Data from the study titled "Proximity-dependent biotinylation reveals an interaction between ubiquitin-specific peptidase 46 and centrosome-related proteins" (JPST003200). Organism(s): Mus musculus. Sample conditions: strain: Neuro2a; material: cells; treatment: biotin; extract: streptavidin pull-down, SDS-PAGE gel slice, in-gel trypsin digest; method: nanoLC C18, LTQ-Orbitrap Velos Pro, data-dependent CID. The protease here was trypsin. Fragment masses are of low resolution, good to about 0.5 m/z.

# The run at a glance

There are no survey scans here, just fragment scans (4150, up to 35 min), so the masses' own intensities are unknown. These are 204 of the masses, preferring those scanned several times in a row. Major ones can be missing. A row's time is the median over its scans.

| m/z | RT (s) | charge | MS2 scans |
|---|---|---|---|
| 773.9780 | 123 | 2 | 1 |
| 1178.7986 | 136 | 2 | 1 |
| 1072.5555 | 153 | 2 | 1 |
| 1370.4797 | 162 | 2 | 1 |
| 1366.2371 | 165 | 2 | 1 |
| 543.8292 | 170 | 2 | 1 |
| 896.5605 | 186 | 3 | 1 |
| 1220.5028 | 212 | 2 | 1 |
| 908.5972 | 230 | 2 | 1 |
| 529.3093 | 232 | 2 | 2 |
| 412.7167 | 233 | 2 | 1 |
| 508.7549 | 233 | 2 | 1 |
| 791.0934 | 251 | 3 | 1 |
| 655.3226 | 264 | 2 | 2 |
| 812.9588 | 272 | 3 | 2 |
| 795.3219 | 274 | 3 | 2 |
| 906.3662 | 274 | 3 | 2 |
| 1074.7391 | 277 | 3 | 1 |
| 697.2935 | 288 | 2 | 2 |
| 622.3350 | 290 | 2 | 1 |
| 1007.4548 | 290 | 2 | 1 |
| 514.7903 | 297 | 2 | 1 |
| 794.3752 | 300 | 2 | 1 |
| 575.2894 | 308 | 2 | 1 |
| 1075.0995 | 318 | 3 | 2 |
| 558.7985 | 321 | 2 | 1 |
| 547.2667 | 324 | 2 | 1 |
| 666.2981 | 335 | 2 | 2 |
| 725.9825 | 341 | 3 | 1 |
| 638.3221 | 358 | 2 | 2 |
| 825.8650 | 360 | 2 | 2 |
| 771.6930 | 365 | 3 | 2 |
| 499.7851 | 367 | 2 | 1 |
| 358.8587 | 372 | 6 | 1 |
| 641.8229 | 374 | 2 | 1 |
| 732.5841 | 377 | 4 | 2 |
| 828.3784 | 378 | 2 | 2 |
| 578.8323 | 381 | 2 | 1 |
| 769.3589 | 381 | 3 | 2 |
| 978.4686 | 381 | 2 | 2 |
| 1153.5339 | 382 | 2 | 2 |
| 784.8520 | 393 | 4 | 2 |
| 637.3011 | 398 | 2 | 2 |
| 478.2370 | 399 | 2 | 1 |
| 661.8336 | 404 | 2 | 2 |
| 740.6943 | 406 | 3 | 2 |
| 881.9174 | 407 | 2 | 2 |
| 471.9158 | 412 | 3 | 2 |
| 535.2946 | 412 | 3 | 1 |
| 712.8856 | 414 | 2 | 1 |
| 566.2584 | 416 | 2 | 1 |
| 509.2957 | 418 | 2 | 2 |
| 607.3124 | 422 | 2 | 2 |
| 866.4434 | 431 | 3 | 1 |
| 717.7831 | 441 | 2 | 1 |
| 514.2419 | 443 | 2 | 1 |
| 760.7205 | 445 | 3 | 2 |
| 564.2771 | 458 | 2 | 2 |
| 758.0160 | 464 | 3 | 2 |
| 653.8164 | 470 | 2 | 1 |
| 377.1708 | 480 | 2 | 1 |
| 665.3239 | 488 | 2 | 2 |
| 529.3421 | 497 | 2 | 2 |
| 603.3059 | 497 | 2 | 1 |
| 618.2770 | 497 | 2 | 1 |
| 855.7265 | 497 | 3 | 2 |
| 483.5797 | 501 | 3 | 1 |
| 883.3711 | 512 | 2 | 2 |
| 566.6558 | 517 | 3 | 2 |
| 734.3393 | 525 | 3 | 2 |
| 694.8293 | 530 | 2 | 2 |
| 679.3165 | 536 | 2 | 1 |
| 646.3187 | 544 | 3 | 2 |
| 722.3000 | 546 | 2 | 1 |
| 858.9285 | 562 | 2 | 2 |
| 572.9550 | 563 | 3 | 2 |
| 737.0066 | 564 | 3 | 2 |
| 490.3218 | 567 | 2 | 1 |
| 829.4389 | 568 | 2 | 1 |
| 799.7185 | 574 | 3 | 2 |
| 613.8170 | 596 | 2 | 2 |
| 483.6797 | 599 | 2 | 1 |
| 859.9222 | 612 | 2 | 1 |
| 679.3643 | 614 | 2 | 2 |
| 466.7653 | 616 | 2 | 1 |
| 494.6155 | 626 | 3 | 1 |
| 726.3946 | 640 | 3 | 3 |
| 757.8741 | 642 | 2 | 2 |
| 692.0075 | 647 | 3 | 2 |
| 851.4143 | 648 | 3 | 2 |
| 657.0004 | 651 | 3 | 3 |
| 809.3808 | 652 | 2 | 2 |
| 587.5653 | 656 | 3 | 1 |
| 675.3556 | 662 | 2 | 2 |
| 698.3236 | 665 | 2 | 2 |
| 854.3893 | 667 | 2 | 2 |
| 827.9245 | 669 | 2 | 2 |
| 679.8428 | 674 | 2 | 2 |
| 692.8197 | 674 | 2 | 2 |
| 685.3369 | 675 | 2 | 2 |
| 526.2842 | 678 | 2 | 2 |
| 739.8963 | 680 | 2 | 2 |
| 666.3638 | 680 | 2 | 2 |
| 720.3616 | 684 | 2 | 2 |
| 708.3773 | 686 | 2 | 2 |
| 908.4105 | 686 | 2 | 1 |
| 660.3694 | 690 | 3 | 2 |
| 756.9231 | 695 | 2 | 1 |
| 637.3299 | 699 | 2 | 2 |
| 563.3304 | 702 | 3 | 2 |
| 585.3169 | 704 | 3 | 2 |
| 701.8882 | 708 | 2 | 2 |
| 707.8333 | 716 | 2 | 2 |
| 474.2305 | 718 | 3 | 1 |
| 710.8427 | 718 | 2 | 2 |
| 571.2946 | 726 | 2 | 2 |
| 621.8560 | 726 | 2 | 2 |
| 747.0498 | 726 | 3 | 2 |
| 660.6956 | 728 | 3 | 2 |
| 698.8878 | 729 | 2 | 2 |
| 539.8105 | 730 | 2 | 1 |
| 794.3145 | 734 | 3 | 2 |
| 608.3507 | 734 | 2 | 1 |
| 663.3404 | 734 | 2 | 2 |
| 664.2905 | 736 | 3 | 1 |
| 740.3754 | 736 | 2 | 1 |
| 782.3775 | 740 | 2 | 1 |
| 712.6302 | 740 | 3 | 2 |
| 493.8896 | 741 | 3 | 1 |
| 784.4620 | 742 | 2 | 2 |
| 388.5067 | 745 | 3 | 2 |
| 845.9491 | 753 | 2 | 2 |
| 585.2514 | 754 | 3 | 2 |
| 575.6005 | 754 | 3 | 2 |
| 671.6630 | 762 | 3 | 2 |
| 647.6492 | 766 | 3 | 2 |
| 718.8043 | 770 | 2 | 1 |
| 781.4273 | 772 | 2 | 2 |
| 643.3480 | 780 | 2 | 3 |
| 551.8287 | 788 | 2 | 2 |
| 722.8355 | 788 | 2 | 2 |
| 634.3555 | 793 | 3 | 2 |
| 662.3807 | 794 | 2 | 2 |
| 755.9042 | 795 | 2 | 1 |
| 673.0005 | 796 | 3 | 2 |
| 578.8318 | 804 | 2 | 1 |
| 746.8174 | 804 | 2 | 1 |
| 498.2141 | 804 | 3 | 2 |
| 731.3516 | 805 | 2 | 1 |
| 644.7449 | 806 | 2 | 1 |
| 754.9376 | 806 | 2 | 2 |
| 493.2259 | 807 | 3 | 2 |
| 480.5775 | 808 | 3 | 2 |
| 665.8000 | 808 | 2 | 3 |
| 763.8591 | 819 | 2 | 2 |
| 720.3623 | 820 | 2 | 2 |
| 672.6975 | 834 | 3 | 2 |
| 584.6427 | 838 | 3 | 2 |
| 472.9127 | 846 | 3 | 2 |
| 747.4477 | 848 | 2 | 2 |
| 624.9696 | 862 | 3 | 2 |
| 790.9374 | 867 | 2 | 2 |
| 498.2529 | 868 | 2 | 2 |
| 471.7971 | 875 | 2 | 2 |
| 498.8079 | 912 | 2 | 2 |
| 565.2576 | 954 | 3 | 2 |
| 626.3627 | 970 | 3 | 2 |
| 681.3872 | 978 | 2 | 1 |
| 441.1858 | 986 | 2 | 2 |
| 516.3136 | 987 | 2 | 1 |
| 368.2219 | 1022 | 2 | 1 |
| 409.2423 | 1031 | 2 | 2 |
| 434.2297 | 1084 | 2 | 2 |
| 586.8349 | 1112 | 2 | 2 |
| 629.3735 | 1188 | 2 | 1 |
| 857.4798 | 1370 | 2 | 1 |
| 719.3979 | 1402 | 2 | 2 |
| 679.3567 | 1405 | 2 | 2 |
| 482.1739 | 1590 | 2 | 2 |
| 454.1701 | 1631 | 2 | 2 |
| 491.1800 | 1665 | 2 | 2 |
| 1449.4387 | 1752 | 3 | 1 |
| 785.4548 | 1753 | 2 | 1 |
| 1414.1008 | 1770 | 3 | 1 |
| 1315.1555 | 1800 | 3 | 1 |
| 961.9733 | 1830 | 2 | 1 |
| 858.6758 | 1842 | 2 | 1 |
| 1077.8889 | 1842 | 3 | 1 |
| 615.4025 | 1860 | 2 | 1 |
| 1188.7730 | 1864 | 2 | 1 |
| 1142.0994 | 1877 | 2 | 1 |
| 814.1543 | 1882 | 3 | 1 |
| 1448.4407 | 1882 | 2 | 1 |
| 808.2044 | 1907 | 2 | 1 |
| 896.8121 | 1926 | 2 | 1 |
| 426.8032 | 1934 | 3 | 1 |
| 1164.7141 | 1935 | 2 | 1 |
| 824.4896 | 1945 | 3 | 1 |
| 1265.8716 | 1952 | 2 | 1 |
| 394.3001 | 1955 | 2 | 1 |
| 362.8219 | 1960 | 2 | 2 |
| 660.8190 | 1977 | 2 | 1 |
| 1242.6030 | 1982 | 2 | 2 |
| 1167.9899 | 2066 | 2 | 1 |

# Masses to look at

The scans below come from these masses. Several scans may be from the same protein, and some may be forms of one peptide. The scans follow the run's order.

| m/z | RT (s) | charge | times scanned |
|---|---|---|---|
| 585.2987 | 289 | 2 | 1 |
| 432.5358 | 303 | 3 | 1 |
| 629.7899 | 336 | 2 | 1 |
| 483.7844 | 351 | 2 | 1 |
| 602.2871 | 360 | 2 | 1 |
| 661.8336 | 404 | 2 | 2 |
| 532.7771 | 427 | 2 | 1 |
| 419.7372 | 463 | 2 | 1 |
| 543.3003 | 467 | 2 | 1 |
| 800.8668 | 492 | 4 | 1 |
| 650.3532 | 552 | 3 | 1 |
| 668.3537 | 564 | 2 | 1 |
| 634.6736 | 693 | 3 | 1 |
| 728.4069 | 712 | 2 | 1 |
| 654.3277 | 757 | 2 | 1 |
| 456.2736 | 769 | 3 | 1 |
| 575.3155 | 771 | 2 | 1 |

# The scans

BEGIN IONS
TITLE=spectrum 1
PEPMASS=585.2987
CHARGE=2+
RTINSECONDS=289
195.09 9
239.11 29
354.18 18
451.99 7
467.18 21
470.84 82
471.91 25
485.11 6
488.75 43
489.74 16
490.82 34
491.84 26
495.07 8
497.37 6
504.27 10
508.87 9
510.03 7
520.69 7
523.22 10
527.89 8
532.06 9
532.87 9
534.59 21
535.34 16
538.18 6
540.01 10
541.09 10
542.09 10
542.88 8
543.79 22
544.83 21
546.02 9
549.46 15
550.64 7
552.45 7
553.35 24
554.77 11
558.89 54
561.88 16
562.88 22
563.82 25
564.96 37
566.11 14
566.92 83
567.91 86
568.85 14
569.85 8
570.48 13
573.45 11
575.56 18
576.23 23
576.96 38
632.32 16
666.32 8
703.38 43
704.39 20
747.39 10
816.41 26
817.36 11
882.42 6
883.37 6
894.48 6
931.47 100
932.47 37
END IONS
Proposed peptide: THDIAQSEIR
Assignment confidence: 99%
Not ruled out: none close
From: HECT-type E3 ubiquitin transferase (Herc1, E9PZP8)
Peaks accounted for:
  239.11 b2
  354.18 b3
  467.18 b4
  504.27 y4
  538.18 b5
  576.23 parent-H2O(2+)
  632.32 y5
  666.32 b6
  703.38 y6
  704.39 y6 isotope
  816.41 y7
  817.36 y7 isotope
  882.42 b8
  931.47 y8
  932.47 y8 isotope

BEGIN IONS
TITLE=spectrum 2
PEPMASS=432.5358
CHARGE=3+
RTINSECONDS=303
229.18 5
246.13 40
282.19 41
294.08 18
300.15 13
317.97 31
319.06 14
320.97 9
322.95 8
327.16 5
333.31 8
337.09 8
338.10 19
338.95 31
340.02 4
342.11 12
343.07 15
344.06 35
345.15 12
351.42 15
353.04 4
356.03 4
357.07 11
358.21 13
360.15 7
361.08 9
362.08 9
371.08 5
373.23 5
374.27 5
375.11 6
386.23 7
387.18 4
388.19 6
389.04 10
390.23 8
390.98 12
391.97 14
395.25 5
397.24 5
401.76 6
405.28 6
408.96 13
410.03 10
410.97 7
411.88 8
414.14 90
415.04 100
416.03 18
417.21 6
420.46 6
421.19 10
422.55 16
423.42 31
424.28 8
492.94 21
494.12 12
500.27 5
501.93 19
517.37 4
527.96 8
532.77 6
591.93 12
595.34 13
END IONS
Proposed peptide: LKDC[Carbamidomethyl]PSGEDFK
Assignment confidence: 99%
Not ruled out: none close
From: Probable JmjC domain-containing histone demethylation protein 2C (Jmjd1c, Q69ZK6)
Peaks accounted for:
  294.08 y2
  351.42 b6(2+)
  357.07 b3
  408.96 y3
  501.93 b9(2+)
  527.96 y9(2+)
  591.93 y10(2+)
  595.34 y5

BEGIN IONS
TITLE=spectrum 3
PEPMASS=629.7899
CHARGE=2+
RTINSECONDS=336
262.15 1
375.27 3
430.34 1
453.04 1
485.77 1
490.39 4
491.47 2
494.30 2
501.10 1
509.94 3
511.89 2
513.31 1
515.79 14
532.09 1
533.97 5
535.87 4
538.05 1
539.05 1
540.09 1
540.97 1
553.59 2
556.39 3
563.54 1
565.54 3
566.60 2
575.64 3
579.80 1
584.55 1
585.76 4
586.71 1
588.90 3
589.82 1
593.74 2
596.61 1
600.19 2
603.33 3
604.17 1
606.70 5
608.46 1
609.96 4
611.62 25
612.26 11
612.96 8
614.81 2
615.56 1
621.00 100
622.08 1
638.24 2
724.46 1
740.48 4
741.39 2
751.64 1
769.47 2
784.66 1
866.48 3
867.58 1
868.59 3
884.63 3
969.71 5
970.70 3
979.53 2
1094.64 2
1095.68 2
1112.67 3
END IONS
Proposed peptide: EC[Carbamidomethyl]TGAHIDIDK
Assignment confidence: 99%
Not ruled out: none close
From: Ankyrin repeat domain-containing protein 17 (Ankrd17, Q99NH0)
Peaks accounted for:
  375.27 y3
  490.39 y4
  565.54 y10(2+)
  603.33 y5
  604.17 y5 isotope
  621.00 parent-H2O(2+)
  740.48 y6
  741.39 y6 isotope
  769.47 b7
  866.48 b8-H2O
  867.58 b8-H2O isotope
  868.59 y8
  884.63 b8
  969.71 y9
  970.70 y9 isotope
  979.53 b9-H2O
  1094.64 b10-H2O
  1095.68 b10-H2O isotope

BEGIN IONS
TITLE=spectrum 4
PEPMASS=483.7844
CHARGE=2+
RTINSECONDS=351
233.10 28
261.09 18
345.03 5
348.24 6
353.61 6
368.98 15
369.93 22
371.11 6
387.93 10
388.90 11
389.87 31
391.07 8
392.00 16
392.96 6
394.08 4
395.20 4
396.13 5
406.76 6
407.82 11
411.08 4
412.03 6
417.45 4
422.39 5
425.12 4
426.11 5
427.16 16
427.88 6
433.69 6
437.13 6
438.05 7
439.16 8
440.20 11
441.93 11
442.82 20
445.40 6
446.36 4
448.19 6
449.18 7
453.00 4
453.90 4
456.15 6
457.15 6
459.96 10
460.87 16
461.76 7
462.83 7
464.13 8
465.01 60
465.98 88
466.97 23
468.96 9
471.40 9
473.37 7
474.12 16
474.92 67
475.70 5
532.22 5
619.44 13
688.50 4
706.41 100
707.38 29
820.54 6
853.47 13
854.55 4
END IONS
Proposed peptide: LFSSSGLKK
Assignment confidence: 99%
Not ruled out: none close
From: A-kinase anchor protein 12 (Akap12, Q9WTQ5)
Peaks accounted for:
  233.10 a2
  261.09 b2
  348.24 b3
  445.40 y4
  474.92 parent-H2O(2+)
  532.22 y5
  619.44 y6
  706.41 y7
  707.38 y7 isotope
  820.54 b8
  853.47 y8
  854.55 y8 isotope

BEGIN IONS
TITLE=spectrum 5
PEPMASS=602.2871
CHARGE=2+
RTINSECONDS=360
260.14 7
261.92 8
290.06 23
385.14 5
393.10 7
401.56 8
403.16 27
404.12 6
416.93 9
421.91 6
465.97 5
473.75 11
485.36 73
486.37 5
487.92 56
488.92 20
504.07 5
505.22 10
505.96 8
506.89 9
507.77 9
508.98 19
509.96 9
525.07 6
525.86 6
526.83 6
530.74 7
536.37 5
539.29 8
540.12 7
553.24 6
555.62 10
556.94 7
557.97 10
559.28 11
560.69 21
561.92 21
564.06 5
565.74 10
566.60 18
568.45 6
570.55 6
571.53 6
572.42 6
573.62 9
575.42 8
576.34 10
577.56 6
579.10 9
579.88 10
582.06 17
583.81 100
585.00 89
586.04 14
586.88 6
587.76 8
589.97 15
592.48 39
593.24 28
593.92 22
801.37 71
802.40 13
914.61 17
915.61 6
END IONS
Proposed peptide: C[Carbamidomethyl]ELPQNSDIK
Assignment confidence: 90%
Not ruled out: none close
From: E3 SUMO-protein ligase RanBP2 (Ranbp2, Q9ERU9)
Peaks accounted for:
  260.14 y2
  290.06 b2
  385.14 b3-H2O
  403.16 b3
  404.12 b3 isotope
  559.28 y5-NH3
  576.34 y5
  801.37 y7
  802.40 y7 isotope
  914.61 y8
  915.61 y8 isotope

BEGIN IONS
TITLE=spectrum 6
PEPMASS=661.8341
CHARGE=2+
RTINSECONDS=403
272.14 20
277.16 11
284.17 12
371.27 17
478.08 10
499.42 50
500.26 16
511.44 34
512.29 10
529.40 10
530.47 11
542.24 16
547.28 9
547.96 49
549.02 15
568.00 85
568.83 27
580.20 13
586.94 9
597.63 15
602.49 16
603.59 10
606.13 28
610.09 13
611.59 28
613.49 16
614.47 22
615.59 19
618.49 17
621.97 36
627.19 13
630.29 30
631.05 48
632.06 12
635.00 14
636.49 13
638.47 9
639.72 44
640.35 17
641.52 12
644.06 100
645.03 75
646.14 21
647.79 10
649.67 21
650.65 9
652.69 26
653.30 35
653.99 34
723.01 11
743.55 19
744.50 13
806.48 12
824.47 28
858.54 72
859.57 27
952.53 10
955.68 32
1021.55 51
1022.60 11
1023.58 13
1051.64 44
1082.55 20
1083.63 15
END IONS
Proposed peptide: TSLYDEDKVPR
Assignment confidence: 99%
Not ruled out: none close
From: Acetyl-CoA carboxylase 1 (Acaca, Q5SWU9)
Peaks accounted for:
  272.14 y2
  284.17 b3-H2O
  371.27 y3
  499.42 y4
  500.26 y4 isotope
  511.44 y8(2+)
  568.00 y9(2+)
  611.59 y10(2+)
  614.47 y5
  653.30 parent-H2O(2+)
  743.55 y6
  806.48 b7-H2O
  824.47 b7
  858.54 y7
  859.57 y7 isotope
  952.53 b8
  1021.55 y8
  1022.60 y8 isotope
  1051.64 b9

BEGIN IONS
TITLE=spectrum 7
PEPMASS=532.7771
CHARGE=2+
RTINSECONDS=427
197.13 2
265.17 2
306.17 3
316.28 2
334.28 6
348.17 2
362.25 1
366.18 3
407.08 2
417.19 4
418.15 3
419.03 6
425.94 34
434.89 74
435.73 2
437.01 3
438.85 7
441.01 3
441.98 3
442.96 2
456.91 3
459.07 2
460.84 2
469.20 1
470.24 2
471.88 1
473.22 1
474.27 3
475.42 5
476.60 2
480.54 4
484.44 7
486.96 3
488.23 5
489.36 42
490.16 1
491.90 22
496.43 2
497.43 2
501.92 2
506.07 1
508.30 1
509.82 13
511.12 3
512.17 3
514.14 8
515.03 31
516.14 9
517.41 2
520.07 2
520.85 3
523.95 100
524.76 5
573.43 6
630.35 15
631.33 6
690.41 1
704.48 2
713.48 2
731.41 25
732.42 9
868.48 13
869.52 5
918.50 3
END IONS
Proposed peptide: PVHTGPNSQK
Assignment confidence: 99%
Not ruled out: none close
From: A-kinase anchor protein 12 (Akap12, Q9WTQ5)
Peaks accounted for:
  197.13 b2
  306.17 a3
  334.28 b3
  366.18 y7(2+)
  417.19 b4-H2O
  425.94 y8-H2O(2+)
  434.89 y8(2+)
  474.27 b5-H2O
  484.44 y9(2+)
  523.95 parent-H2O(2+)
  573.43 y5
  630.35 y6
  631.33 y6 isotope
  731.41 y7
  732.42 y7 isotope
  868.48 y8
  869.52 y8 isotope
  918.50 b9

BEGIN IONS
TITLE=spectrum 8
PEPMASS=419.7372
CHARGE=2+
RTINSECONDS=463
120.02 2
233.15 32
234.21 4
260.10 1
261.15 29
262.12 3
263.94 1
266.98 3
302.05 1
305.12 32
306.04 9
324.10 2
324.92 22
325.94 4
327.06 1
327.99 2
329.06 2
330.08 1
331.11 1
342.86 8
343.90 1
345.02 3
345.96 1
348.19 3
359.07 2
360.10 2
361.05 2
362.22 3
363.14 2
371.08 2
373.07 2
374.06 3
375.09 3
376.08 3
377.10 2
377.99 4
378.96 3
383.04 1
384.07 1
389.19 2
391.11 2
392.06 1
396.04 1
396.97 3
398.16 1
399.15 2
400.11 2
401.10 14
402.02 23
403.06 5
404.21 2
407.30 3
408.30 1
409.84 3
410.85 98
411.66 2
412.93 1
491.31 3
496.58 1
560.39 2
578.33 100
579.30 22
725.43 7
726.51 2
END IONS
Relative to scan 4, the neutral mass is about 128.09 Da lighter. The peaks in common include that scan's b2 and b3. Shifted by that mass: that scan's y6 to 491.31 (y5 here), y7 to 578.33 (y6 here), y8 to 725.43 (y7 here).
Proposed peptide: LFSSSGLK
Assignment confidence: 95%
Not ruled out: none close
From: A-kinase anchor protein 12 (Akap12, Q9WTQ5)
Peaks accounted for:
  233.15 a2
  261.15 b2
  348.19 b3
  410.85 parent-H2O(2+)
  491.31 y5
  560.39 y6-H2O
  578.33 y6
  579.30 b6
  725.43 y7
  726.51 y7 isotope

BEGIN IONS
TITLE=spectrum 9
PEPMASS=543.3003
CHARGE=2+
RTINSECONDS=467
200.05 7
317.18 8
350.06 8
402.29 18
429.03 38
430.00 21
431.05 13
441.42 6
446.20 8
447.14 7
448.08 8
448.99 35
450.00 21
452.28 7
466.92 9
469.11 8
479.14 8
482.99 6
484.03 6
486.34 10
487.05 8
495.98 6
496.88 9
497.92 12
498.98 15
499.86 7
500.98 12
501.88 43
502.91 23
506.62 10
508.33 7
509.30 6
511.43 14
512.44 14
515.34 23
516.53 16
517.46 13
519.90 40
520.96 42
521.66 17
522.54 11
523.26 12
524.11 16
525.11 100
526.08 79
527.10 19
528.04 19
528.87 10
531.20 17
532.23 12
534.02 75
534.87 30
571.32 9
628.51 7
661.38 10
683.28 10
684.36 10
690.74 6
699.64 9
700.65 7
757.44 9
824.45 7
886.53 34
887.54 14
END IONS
Proposed peptide: AQEELLVQR
Assignment confidence: 95%
Not ruled out: none close
From: Centrosomal protein of 295 kDa (Cep295, Q8BQ48)
Peaks accounted for:
  200.05 b2
  402.29 y3
  515.34 y4
  534.02 parent-H2O(2+)
  571.32 b5
  628.51 y5
  684.36 b6
  757.44 y6
  886.53 y7
  887.54 y7 isotope

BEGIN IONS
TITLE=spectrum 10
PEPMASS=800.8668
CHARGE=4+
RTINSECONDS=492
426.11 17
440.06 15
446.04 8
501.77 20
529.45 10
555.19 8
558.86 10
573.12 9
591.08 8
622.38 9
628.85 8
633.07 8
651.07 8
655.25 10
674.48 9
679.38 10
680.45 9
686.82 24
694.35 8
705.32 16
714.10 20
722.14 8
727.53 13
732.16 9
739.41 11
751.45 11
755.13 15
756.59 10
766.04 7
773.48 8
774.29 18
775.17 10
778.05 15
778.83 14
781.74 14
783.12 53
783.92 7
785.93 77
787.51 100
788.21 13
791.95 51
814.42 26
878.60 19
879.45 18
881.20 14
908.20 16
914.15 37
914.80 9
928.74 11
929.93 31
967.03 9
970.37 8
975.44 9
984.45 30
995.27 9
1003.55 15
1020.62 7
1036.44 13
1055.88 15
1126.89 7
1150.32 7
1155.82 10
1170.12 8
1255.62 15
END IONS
Proposed peptide: QSQVTEEEAAAAQTEGPSTPSSFPAQEEHR at M+1
Assignment confidence: 50%
Not ruled out: none close
From: A-kinase anchor protein 12 (Akap12, Q9WTQ5), if the peptide is right
Peaks accounted for:
  426.11 b4-NH3
  655.25 b6-H2O
  787.51 b15(2+)
  878.60 y16(2+)
  908.20 b18(2+)

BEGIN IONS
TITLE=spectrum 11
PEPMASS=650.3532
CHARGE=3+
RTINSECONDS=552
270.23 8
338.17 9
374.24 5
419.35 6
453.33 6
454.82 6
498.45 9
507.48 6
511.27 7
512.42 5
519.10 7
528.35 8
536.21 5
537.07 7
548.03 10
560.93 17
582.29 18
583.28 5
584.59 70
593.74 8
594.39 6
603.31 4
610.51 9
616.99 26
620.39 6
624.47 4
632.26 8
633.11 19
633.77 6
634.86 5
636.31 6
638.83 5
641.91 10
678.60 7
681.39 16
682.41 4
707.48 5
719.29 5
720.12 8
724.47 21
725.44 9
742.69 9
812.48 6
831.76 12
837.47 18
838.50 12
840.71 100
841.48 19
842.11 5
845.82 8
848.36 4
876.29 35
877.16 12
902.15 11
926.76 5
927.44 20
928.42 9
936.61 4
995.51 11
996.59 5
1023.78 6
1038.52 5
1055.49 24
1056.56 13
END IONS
Proposed peptide: TPAPVQSSSASVLNVNHIK
Assignment confidence: 99%
Not ruled out: none close
From: Ankyrin repeat domain-containing protein 17 (Ankrd17, Q99NH0)
Peaks accounted for:
  270.23 b3
  498.45 b11-H2O(2+)
  507.48 b11(2+)
  511.27 y4
  548.03 y10(2+) or b12-H2O(2+)
  560.93 y16(3+)
  584.59 y17(3+)
  594.39 b6
  610.51 y5
  616.99 y18(3+)
  678.60 y13(2+)
  681.39 b7
  682.41 b7 isotope
  707.48 y6-NH3
  720.12 b15(2+)
  724.47 y6
  725.44 y6 isotope
  742.69 y14(2+)
  837.47 y7
  838.50 y7 isotope
  840.71 y16(2+)
  876.29 y17(2+)
  902.15 b18(2+)
  936.61 y8
  995.51 b11-H2O
  996.59 b11-H2O isotope
  1023.78 y9

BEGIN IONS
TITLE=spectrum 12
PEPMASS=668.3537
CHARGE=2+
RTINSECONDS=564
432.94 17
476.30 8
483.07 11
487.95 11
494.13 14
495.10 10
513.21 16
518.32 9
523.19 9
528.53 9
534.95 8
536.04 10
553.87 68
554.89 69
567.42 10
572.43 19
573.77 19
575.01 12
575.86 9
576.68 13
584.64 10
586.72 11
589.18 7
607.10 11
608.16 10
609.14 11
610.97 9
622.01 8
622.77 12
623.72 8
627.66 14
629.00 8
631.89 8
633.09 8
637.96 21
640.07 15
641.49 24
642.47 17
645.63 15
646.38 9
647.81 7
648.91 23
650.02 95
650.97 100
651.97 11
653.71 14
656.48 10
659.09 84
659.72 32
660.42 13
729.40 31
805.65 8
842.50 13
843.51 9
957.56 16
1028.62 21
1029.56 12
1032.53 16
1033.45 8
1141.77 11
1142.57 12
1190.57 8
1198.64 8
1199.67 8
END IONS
Proposed peptide: HGLADLSEPQLR
Assignment confidence: 99%
Not ruled out: none close
From: HECT-type E3 ubiquitin transferase (Herc1, E9PZP8)
Peaks accounted for:
  476.30 b5-H2O
  494.13 b5
  513.21 y4
  589.18 b6-H2O
  659.09 parent-H2O(2+)
  729.40 y6
  805.65 b8-H2O
  842.50 y7
  843.51 y7 isotope
  957.56 y8
  1028.62 y9
  1029.56 y9 isotope
  1141.77 y10
  1198.64 y11

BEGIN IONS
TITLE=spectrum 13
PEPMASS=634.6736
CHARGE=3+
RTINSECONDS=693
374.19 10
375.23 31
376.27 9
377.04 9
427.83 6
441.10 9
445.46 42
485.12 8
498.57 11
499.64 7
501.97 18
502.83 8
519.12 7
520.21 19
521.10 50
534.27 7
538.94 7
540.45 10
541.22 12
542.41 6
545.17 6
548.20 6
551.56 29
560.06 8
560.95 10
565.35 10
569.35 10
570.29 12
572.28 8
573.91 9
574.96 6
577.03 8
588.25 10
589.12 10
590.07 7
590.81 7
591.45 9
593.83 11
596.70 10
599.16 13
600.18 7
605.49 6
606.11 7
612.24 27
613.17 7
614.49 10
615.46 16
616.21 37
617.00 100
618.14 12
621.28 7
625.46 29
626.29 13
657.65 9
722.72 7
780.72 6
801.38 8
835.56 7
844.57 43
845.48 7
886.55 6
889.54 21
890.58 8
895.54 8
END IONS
Proposed peptide: LTEDENVVLPINPHVGR
Assignment confidence: 99%
Not ruled out: none close
From: Centrosomal protein of 295 kDa (Cep295, Q8BQ48)
Peaks accounted for:
  441.10 b4-H2O
  445.46 y8(2+)
  501.97 y9(2+)
  551.56 y10(2+)
  565.35 y5
  570.29 b5-H2O
  588.25 b5
  612.24 b11(2+)
  801.38 b7
  844.57 y15(2+)
  889.54 y8
  890.58 y8 isotope

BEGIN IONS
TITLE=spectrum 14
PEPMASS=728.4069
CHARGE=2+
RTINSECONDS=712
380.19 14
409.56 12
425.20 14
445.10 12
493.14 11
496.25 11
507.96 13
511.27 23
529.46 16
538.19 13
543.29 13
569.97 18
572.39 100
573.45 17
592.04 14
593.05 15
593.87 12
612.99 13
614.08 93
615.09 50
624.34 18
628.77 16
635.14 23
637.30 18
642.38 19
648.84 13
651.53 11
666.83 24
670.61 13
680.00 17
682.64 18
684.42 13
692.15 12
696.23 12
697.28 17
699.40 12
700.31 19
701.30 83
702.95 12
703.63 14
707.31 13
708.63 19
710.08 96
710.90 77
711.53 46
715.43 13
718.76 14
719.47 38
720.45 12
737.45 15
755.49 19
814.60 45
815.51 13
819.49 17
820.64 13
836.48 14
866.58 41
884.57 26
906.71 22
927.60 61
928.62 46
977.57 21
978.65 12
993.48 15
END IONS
Proposed peptide: EAQSILLEPSQLK
Assignment confidence: 90%
Not ruled out: none close
From: Lysosomal-trafficking regulator (Lyst, P97412)
Peaks accounted for:
  511.27 b5-H2O
  572.39 y5
  573.45 y5 isotope
  624.34 b6-H2O
  642.38 b6
  684.42 y6-NH3
  701.30 y6
  719.47 parent-H2O(2+)
  737.45 b7-H2O
  755.49 b7
  814.60 y7
  815.51 y7 isotope
  884.57 b8
  927.60 y8
  928.62 y8 isotope

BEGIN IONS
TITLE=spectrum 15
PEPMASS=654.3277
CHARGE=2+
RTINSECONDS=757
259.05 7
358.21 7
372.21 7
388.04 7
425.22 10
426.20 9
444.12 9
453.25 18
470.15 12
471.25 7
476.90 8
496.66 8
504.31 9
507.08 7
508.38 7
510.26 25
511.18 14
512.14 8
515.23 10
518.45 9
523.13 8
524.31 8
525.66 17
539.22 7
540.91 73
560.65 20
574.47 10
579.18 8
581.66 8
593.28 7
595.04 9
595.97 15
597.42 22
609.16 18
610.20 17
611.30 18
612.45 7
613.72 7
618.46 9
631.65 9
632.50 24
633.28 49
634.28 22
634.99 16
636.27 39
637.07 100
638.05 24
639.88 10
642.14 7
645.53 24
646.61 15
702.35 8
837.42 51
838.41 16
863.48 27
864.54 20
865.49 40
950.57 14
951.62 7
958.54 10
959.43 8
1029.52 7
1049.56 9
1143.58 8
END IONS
Proposed peptide: EEVLGFEELSR
Assignment confidence: 99%
Not ruled out: none close
From: Centrosomal protein of 295 kDa (Cep295, Q8BQ48)
Peaks accounted for:
  259.05 b2
  453.25 b4-H2O
  504.31 y4
  510.26 b5-H2O
  633.28 y5
  634.28 y5 isotope
  645.53 parent-H2O(2+)
  837.42 y7
  838.41 y7 isotope
  950.57 y8
  951.62 y8 isotope
  1029.52 b9-NH3
  1049.56 y9

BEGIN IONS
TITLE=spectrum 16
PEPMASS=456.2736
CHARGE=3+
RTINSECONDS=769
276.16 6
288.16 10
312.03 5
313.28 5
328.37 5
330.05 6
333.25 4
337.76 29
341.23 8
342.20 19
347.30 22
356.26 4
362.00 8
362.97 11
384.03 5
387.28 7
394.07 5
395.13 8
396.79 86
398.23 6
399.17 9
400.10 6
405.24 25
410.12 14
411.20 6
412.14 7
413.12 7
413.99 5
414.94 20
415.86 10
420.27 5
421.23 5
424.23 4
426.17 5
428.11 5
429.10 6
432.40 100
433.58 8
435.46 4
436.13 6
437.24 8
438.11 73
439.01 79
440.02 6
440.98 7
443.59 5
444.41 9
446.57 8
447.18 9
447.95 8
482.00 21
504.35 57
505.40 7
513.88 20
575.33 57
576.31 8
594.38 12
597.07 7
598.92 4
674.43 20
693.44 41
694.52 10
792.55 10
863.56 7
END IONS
Proposed peptide: LGGIPVGVVAVETR
Assignment confidence: 99%
Not ruled out: none close
From: Acetyl-CoA carboxylase 1 (Acaca, Q5SWU9)
Peaks accounted for:
  276.16 y2
  288.16 y5(2+)
  337.76 y6(2+)
  341.23 b4
  347.30 b8(2+)
  396.79 b9(2+)
  405.24 y3
  420.27 b5-H2O
  432.40 b10(2+)
  482.00 b11(2+)
  504.35 y4
  505.40 y4 isotope
  513.88 y10(2+)
  575.33 y5
  576.31 y5 isotope
  594.38 b7
  598.92 y12(2+)
  674.43 y6
  693.44 b8
  694.52 b8 isotope
  792.55 b9
  863.56 b10

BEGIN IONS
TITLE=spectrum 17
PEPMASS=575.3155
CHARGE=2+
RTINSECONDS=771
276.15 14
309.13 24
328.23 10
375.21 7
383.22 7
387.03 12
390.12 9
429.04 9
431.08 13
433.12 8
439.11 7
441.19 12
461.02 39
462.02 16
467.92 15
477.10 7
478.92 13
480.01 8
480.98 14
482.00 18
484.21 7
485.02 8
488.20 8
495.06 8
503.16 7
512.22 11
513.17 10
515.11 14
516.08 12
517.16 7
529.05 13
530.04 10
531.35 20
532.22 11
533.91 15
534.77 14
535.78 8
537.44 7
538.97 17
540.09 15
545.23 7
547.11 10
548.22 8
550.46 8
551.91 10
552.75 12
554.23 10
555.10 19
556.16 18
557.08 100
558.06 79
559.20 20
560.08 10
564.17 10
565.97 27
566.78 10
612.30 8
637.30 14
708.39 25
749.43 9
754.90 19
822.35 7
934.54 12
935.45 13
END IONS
Proposed peptide: TLLLAFDNNK at M+1
Assignment confidence: 30%
Not ruled out: none close
From: Lysosomal-trafficking regulator (Lyst, P97412), if the peptide is right
Peaks accounted for:
  328.23 b3
  375.21 y3
  441.19 b4
  467.92 y8(2+)
  512.22 b5
  565.97 parent-H2O(2+)
  637.30 y5
  708.39 y6
  934.54 y8

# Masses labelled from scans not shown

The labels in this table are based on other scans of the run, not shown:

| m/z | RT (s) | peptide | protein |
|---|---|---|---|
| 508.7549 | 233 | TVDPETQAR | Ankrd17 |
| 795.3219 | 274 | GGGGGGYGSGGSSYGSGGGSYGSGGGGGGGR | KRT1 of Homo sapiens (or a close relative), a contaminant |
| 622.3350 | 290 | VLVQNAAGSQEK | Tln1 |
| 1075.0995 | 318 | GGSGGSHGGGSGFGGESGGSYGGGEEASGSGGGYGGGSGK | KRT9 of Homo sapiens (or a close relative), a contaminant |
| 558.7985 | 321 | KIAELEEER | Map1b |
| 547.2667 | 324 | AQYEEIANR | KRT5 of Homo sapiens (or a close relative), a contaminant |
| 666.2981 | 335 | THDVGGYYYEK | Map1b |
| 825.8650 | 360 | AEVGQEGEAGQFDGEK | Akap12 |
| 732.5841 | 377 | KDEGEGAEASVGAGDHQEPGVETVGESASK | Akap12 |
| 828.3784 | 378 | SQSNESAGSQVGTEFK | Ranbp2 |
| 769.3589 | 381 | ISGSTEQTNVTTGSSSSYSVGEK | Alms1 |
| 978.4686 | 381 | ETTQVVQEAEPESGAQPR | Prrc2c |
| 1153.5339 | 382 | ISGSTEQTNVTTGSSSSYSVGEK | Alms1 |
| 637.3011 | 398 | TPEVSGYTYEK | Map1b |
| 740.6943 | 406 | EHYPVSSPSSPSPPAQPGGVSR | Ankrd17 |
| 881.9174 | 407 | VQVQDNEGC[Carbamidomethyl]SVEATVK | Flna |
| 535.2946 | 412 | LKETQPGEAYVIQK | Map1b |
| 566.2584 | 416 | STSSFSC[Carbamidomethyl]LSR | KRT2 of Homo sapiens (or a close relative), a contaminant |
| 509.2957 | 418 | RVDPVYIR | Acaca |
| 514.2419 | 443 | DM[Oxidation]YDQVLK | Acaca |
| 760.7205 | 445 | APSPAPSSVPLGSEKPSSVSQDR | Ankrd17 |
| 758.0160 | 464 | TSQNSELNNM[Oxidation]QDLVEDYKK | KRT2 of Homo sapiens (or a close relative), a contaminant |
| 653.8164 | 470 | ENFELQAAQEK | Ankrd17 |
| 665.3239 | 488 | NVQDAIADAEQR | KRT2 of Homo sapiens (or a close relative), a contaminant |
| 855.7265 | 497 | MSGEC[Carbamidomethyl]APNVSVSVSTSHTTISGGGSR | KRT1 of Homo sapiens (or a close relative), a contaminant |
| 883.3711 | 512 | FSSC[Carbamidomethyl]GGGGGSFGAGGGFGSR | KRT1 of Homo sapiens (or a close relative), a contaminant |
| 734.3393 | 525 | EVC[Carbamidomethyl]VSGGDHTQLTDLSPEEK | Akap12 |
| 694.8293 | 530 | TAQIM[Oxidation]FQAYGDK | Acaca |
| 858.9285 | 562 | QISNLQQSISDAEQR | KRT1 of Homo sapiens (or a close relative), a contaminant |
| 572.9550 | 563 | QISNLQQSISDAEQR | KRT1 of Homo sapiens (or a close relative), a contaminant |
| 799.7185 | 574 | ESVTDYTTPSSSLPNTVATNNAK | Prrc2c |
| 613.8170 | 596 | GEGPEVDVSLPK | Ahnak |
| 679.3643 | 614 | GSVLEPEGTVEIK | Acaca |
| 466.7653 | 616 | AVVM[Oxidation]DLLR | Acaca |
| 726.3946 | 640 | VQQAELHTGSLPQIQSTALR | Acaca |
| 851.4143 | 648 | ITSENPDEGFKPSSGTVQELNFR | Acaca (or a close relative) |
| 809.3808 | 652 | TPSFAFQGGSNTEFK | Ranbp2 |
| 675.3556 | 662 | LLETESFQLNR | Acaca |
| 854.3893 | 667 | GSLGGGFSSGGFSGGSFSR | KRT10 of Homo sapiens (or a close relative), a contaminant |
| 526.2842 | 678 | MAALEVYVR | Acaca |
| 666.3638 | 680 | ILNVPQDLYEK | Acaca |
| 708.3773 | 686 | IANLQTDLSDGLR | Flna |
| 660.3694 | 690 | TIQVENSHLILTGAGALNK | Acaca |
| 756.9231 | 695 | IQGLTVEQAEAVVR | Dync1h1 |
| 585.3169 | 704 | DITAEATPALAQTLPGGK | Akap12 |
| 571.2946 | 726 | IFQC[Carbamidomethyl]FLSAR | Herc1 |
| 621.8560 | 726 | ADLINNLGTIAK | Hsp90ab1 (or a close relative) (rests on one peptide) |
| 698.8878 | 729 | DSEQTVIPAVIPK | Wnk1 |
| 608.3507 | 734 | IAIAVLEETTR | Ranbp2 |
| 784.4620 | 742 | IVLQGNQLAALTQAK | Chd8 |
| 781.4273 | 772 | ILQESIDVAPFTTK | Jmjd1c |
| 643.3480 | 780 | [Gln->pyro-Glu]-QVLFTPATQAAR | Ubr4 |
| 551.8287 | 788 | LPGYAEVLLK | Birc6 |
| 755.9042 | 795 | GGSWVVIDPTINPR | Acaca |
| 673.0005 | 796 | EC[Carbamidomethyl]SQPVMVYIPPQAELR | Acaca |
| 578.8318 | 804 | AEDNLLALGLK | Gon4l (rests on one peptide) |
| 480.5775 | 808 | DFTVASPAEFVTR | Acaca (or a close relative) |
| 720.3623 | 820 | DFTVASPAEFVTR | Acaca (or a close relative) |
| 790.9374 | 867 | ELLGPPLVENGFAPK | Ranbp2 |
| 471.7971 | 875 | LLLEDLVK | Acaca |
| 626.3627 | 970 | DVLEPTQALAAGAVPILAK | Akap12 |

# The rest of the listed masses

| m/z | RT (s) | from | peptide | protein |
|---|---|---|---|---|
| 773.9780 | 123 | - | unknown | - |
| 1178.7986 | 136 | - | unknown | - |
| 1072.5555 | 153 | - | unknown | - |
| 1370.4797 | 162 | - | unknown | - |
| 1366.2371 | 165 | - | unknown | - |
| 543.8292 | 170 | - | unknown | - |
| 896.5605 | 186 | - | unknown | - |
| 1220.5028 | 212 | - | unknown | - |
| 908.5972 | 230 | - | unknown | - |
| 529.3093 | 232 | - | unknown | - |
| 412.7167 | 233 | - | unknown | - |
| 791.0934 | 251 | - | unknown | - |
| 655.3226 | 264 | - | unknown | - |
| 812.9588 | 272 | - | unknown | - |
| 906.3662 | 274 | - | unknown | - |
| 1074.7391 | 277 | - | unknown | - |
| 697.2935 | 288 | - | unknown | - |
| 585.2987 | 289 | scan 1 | THDIAQSEIR | Herc1 |
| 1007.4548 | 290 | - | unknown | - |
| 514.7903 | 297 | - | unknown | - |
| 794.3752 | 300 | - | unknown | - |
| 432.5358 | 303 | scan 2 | LKDC[Carbamidomethyl]PSGEDFK | Jmjd1c |
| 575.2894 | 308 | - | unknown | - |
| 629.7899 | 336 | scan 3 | EC[Carbamidomethyl]TGAHIDIDK | Ankrd17 |
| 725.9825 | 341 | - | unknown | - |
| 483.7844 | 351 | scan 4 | LFSSSGLKK | Akap12 |
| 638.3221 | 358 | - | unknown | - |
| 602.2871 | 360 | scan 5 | C[Carbamidomethyl]ELPQNSDIK | Ranbp2 |
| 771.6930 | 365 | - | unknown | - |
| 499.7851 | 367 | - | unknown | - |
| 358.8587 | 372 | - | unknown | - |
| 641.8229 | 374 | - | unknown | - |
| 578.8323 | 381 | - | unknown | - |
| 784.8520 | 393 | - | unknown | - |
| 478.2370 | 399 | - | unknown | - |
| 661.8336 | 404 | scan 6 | TSLYDEDKVPR | Acaca |
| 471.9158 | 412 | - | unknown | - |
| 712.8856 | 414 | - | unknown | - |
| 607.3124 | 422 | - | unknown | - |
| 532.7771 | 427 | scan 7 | PVHTGPNSQK | Akap12 |
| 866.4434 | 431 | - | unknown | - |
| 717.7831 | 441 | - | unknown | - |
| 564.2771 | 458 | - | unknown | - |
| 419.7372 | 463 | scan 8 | LFSSSGLK | Akap12 |
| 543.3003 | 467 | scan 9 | AQEELLVQR | Cep295 |
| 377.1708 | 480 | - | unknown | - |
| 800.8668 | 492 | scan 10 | QSQVTEEEAAAAQTEGPSTPSSFPAQEEHR at M+1 (uncertain) | Akap12, if the peptide is right |
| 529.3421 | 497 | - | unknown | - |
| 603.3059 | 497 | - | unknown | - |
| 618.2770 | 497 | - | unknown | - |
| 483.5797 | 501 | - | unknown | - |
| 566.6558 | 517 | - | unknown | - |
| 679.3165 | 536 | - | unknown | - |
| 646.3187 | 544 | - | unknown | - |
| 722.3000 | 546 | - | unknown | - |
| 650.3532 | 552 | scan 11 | TPAPVQSSSASVLNVNHIK | Ankrd17 |
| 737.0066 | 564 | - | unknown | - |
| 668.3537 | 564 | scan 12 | HGLADLSEPQLR | Herc1 |
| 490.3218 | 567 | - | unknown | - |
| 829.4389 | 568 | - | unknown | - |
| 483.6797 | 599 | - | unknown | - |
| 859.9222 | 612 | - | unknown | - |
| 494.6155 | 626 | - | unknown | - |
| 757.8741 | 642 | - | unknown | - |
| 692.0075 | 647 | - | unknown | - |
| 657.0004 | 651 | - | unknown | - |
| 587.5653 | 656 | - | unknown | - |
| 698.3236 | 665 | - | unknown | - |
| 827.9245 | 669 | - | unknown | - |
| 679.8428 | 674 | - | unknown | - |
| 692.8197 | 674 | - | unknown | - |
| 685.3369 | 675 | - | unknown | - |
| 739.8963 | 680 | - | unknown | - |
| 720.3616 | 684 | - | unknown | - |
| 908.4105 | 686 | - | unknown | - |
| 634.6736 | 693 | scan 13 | LTEDENVVLPINPHVGR | Cep295 |
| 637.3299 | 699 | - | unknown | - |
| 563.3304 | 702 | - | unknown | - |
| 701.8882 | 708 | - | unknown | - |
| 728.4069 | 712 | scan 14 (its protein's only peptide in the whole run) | EAQSILLEPSQLK | Lyst (rests on one peptide) |
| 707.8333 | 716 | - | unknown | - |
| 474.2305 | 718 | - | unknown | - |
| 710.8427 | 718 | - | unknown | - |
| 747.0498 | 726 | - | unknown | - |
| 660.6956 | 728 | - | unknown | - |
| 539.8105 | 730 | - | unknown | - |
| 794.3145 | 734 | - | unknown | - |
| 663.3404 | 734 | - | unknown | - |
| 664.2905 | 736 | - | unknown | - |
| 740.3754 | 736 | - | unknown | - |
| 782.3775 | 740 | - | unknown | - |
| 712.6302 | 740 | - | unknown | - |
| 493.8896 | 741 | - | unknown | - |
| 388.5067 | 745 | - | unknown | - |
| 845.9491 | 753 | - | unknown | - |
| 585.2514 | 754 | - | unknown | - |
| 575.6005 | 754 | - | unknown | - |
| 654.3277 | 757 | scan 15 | EEVLGFEELSR | Cep295 |
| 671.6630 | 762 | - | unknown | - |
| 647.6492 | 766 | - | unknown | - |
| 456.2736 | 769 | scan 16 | LGGIPVGVVAVETR | Acaca |
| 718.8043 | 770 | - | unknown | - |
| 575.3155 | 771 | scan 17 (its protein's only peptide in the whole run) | TLLLAFDNNK at M+1 (only a guess) | Lyst, if the peptide is right (rests on one peptide) |
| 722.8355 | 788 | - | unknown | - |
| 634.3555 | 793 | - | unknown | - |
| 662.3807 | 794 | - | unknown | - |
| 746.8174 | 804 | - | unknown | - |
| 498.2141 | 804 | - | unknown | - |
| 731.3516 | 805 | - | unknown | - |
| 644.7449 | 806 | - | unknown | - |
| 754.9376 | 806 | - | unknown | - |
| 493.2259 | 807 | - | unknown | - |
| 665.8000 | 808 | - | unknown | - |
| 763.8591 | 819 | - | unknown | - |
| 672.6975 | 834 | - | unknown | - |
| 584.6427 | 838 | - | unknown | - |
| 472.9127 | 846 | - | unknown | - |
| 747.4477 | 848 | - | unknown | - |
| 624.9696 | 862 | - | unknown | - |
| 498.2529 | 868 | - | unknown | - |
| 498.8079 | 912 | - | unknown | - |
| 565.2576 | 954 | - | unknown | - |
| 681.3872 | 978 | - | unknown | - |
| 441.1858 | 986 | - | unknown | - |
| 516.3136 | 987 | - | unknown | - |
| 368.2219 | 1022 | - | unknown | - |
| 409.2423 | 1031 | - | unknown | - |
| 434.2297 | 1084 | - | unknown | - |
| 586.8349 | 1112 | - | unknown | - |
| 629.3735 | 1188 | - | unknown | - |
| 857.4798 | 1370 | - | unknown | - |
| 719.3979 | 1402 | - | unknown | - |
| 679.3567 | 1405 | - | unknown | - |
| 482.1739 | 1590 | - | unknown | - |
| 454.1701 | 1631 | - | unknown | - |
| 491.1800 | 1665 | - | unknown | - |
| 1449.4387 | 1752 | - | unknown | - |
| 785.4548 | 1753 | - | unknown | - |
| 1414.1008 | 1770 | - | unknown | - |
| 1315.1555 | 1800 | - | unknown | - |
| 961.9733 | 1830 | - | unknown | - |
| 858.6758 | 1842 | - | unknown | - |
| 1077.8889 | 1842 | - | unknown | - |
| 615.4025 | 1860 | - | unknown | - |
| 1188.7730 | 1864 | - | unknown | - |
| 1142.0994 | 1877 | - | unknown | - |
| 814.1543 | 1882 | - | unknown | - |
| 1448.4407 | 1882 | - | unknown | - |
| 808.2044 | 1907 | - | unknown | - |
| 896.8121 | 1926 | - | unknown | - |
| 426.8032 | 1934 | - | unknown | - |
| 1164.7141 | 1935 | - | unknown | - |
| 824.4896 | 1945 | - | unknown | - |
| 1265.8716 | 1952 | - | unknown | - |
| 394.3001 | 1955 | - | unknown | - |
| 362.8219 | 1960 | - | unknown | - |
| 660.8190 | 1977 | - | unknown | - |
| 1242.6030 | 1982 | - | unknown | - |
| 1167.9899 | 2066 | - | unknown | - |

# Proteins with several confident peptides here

- Scans 1 and 12: 2 peptides of HECT-type E3 ubiquitin transferase (Herc1, E9PZP8). These scans cover residues 2284-2295 and 2493-2502 of its 4859 residues.
- Scans 3 and 11: 2 peptides of Ankyrin repeat domain-containing protein 17 (Ankrd17, Q99NH0). These scans cover residues 1749-1759 and 2186-2204 of its 2603 residues.
- Scans 4, 7 and 8: 3 peptides of A-kinase anchor protein 12 (Akap12, Q9WTQ5). These scans cover residues 503-511 and 1255-1264 of its 1684 residues. Scan 10 may belong here too.
- Scans 6 and 16: 2 peptides of Acetyl-CoA carboxylase 1 (Acaca, Q5SWU9). These scans cover residues 1271-1281 and 1977-1990 of its 2345 residues.
- Scans 9, 13 and 15: 3 peptides of Centrosomal protein of 295 kDa (Cep295, Q8BQ48). These scans cover residues 1662-1670, 2192-2202 and 2211-2227 of its 2412 residues.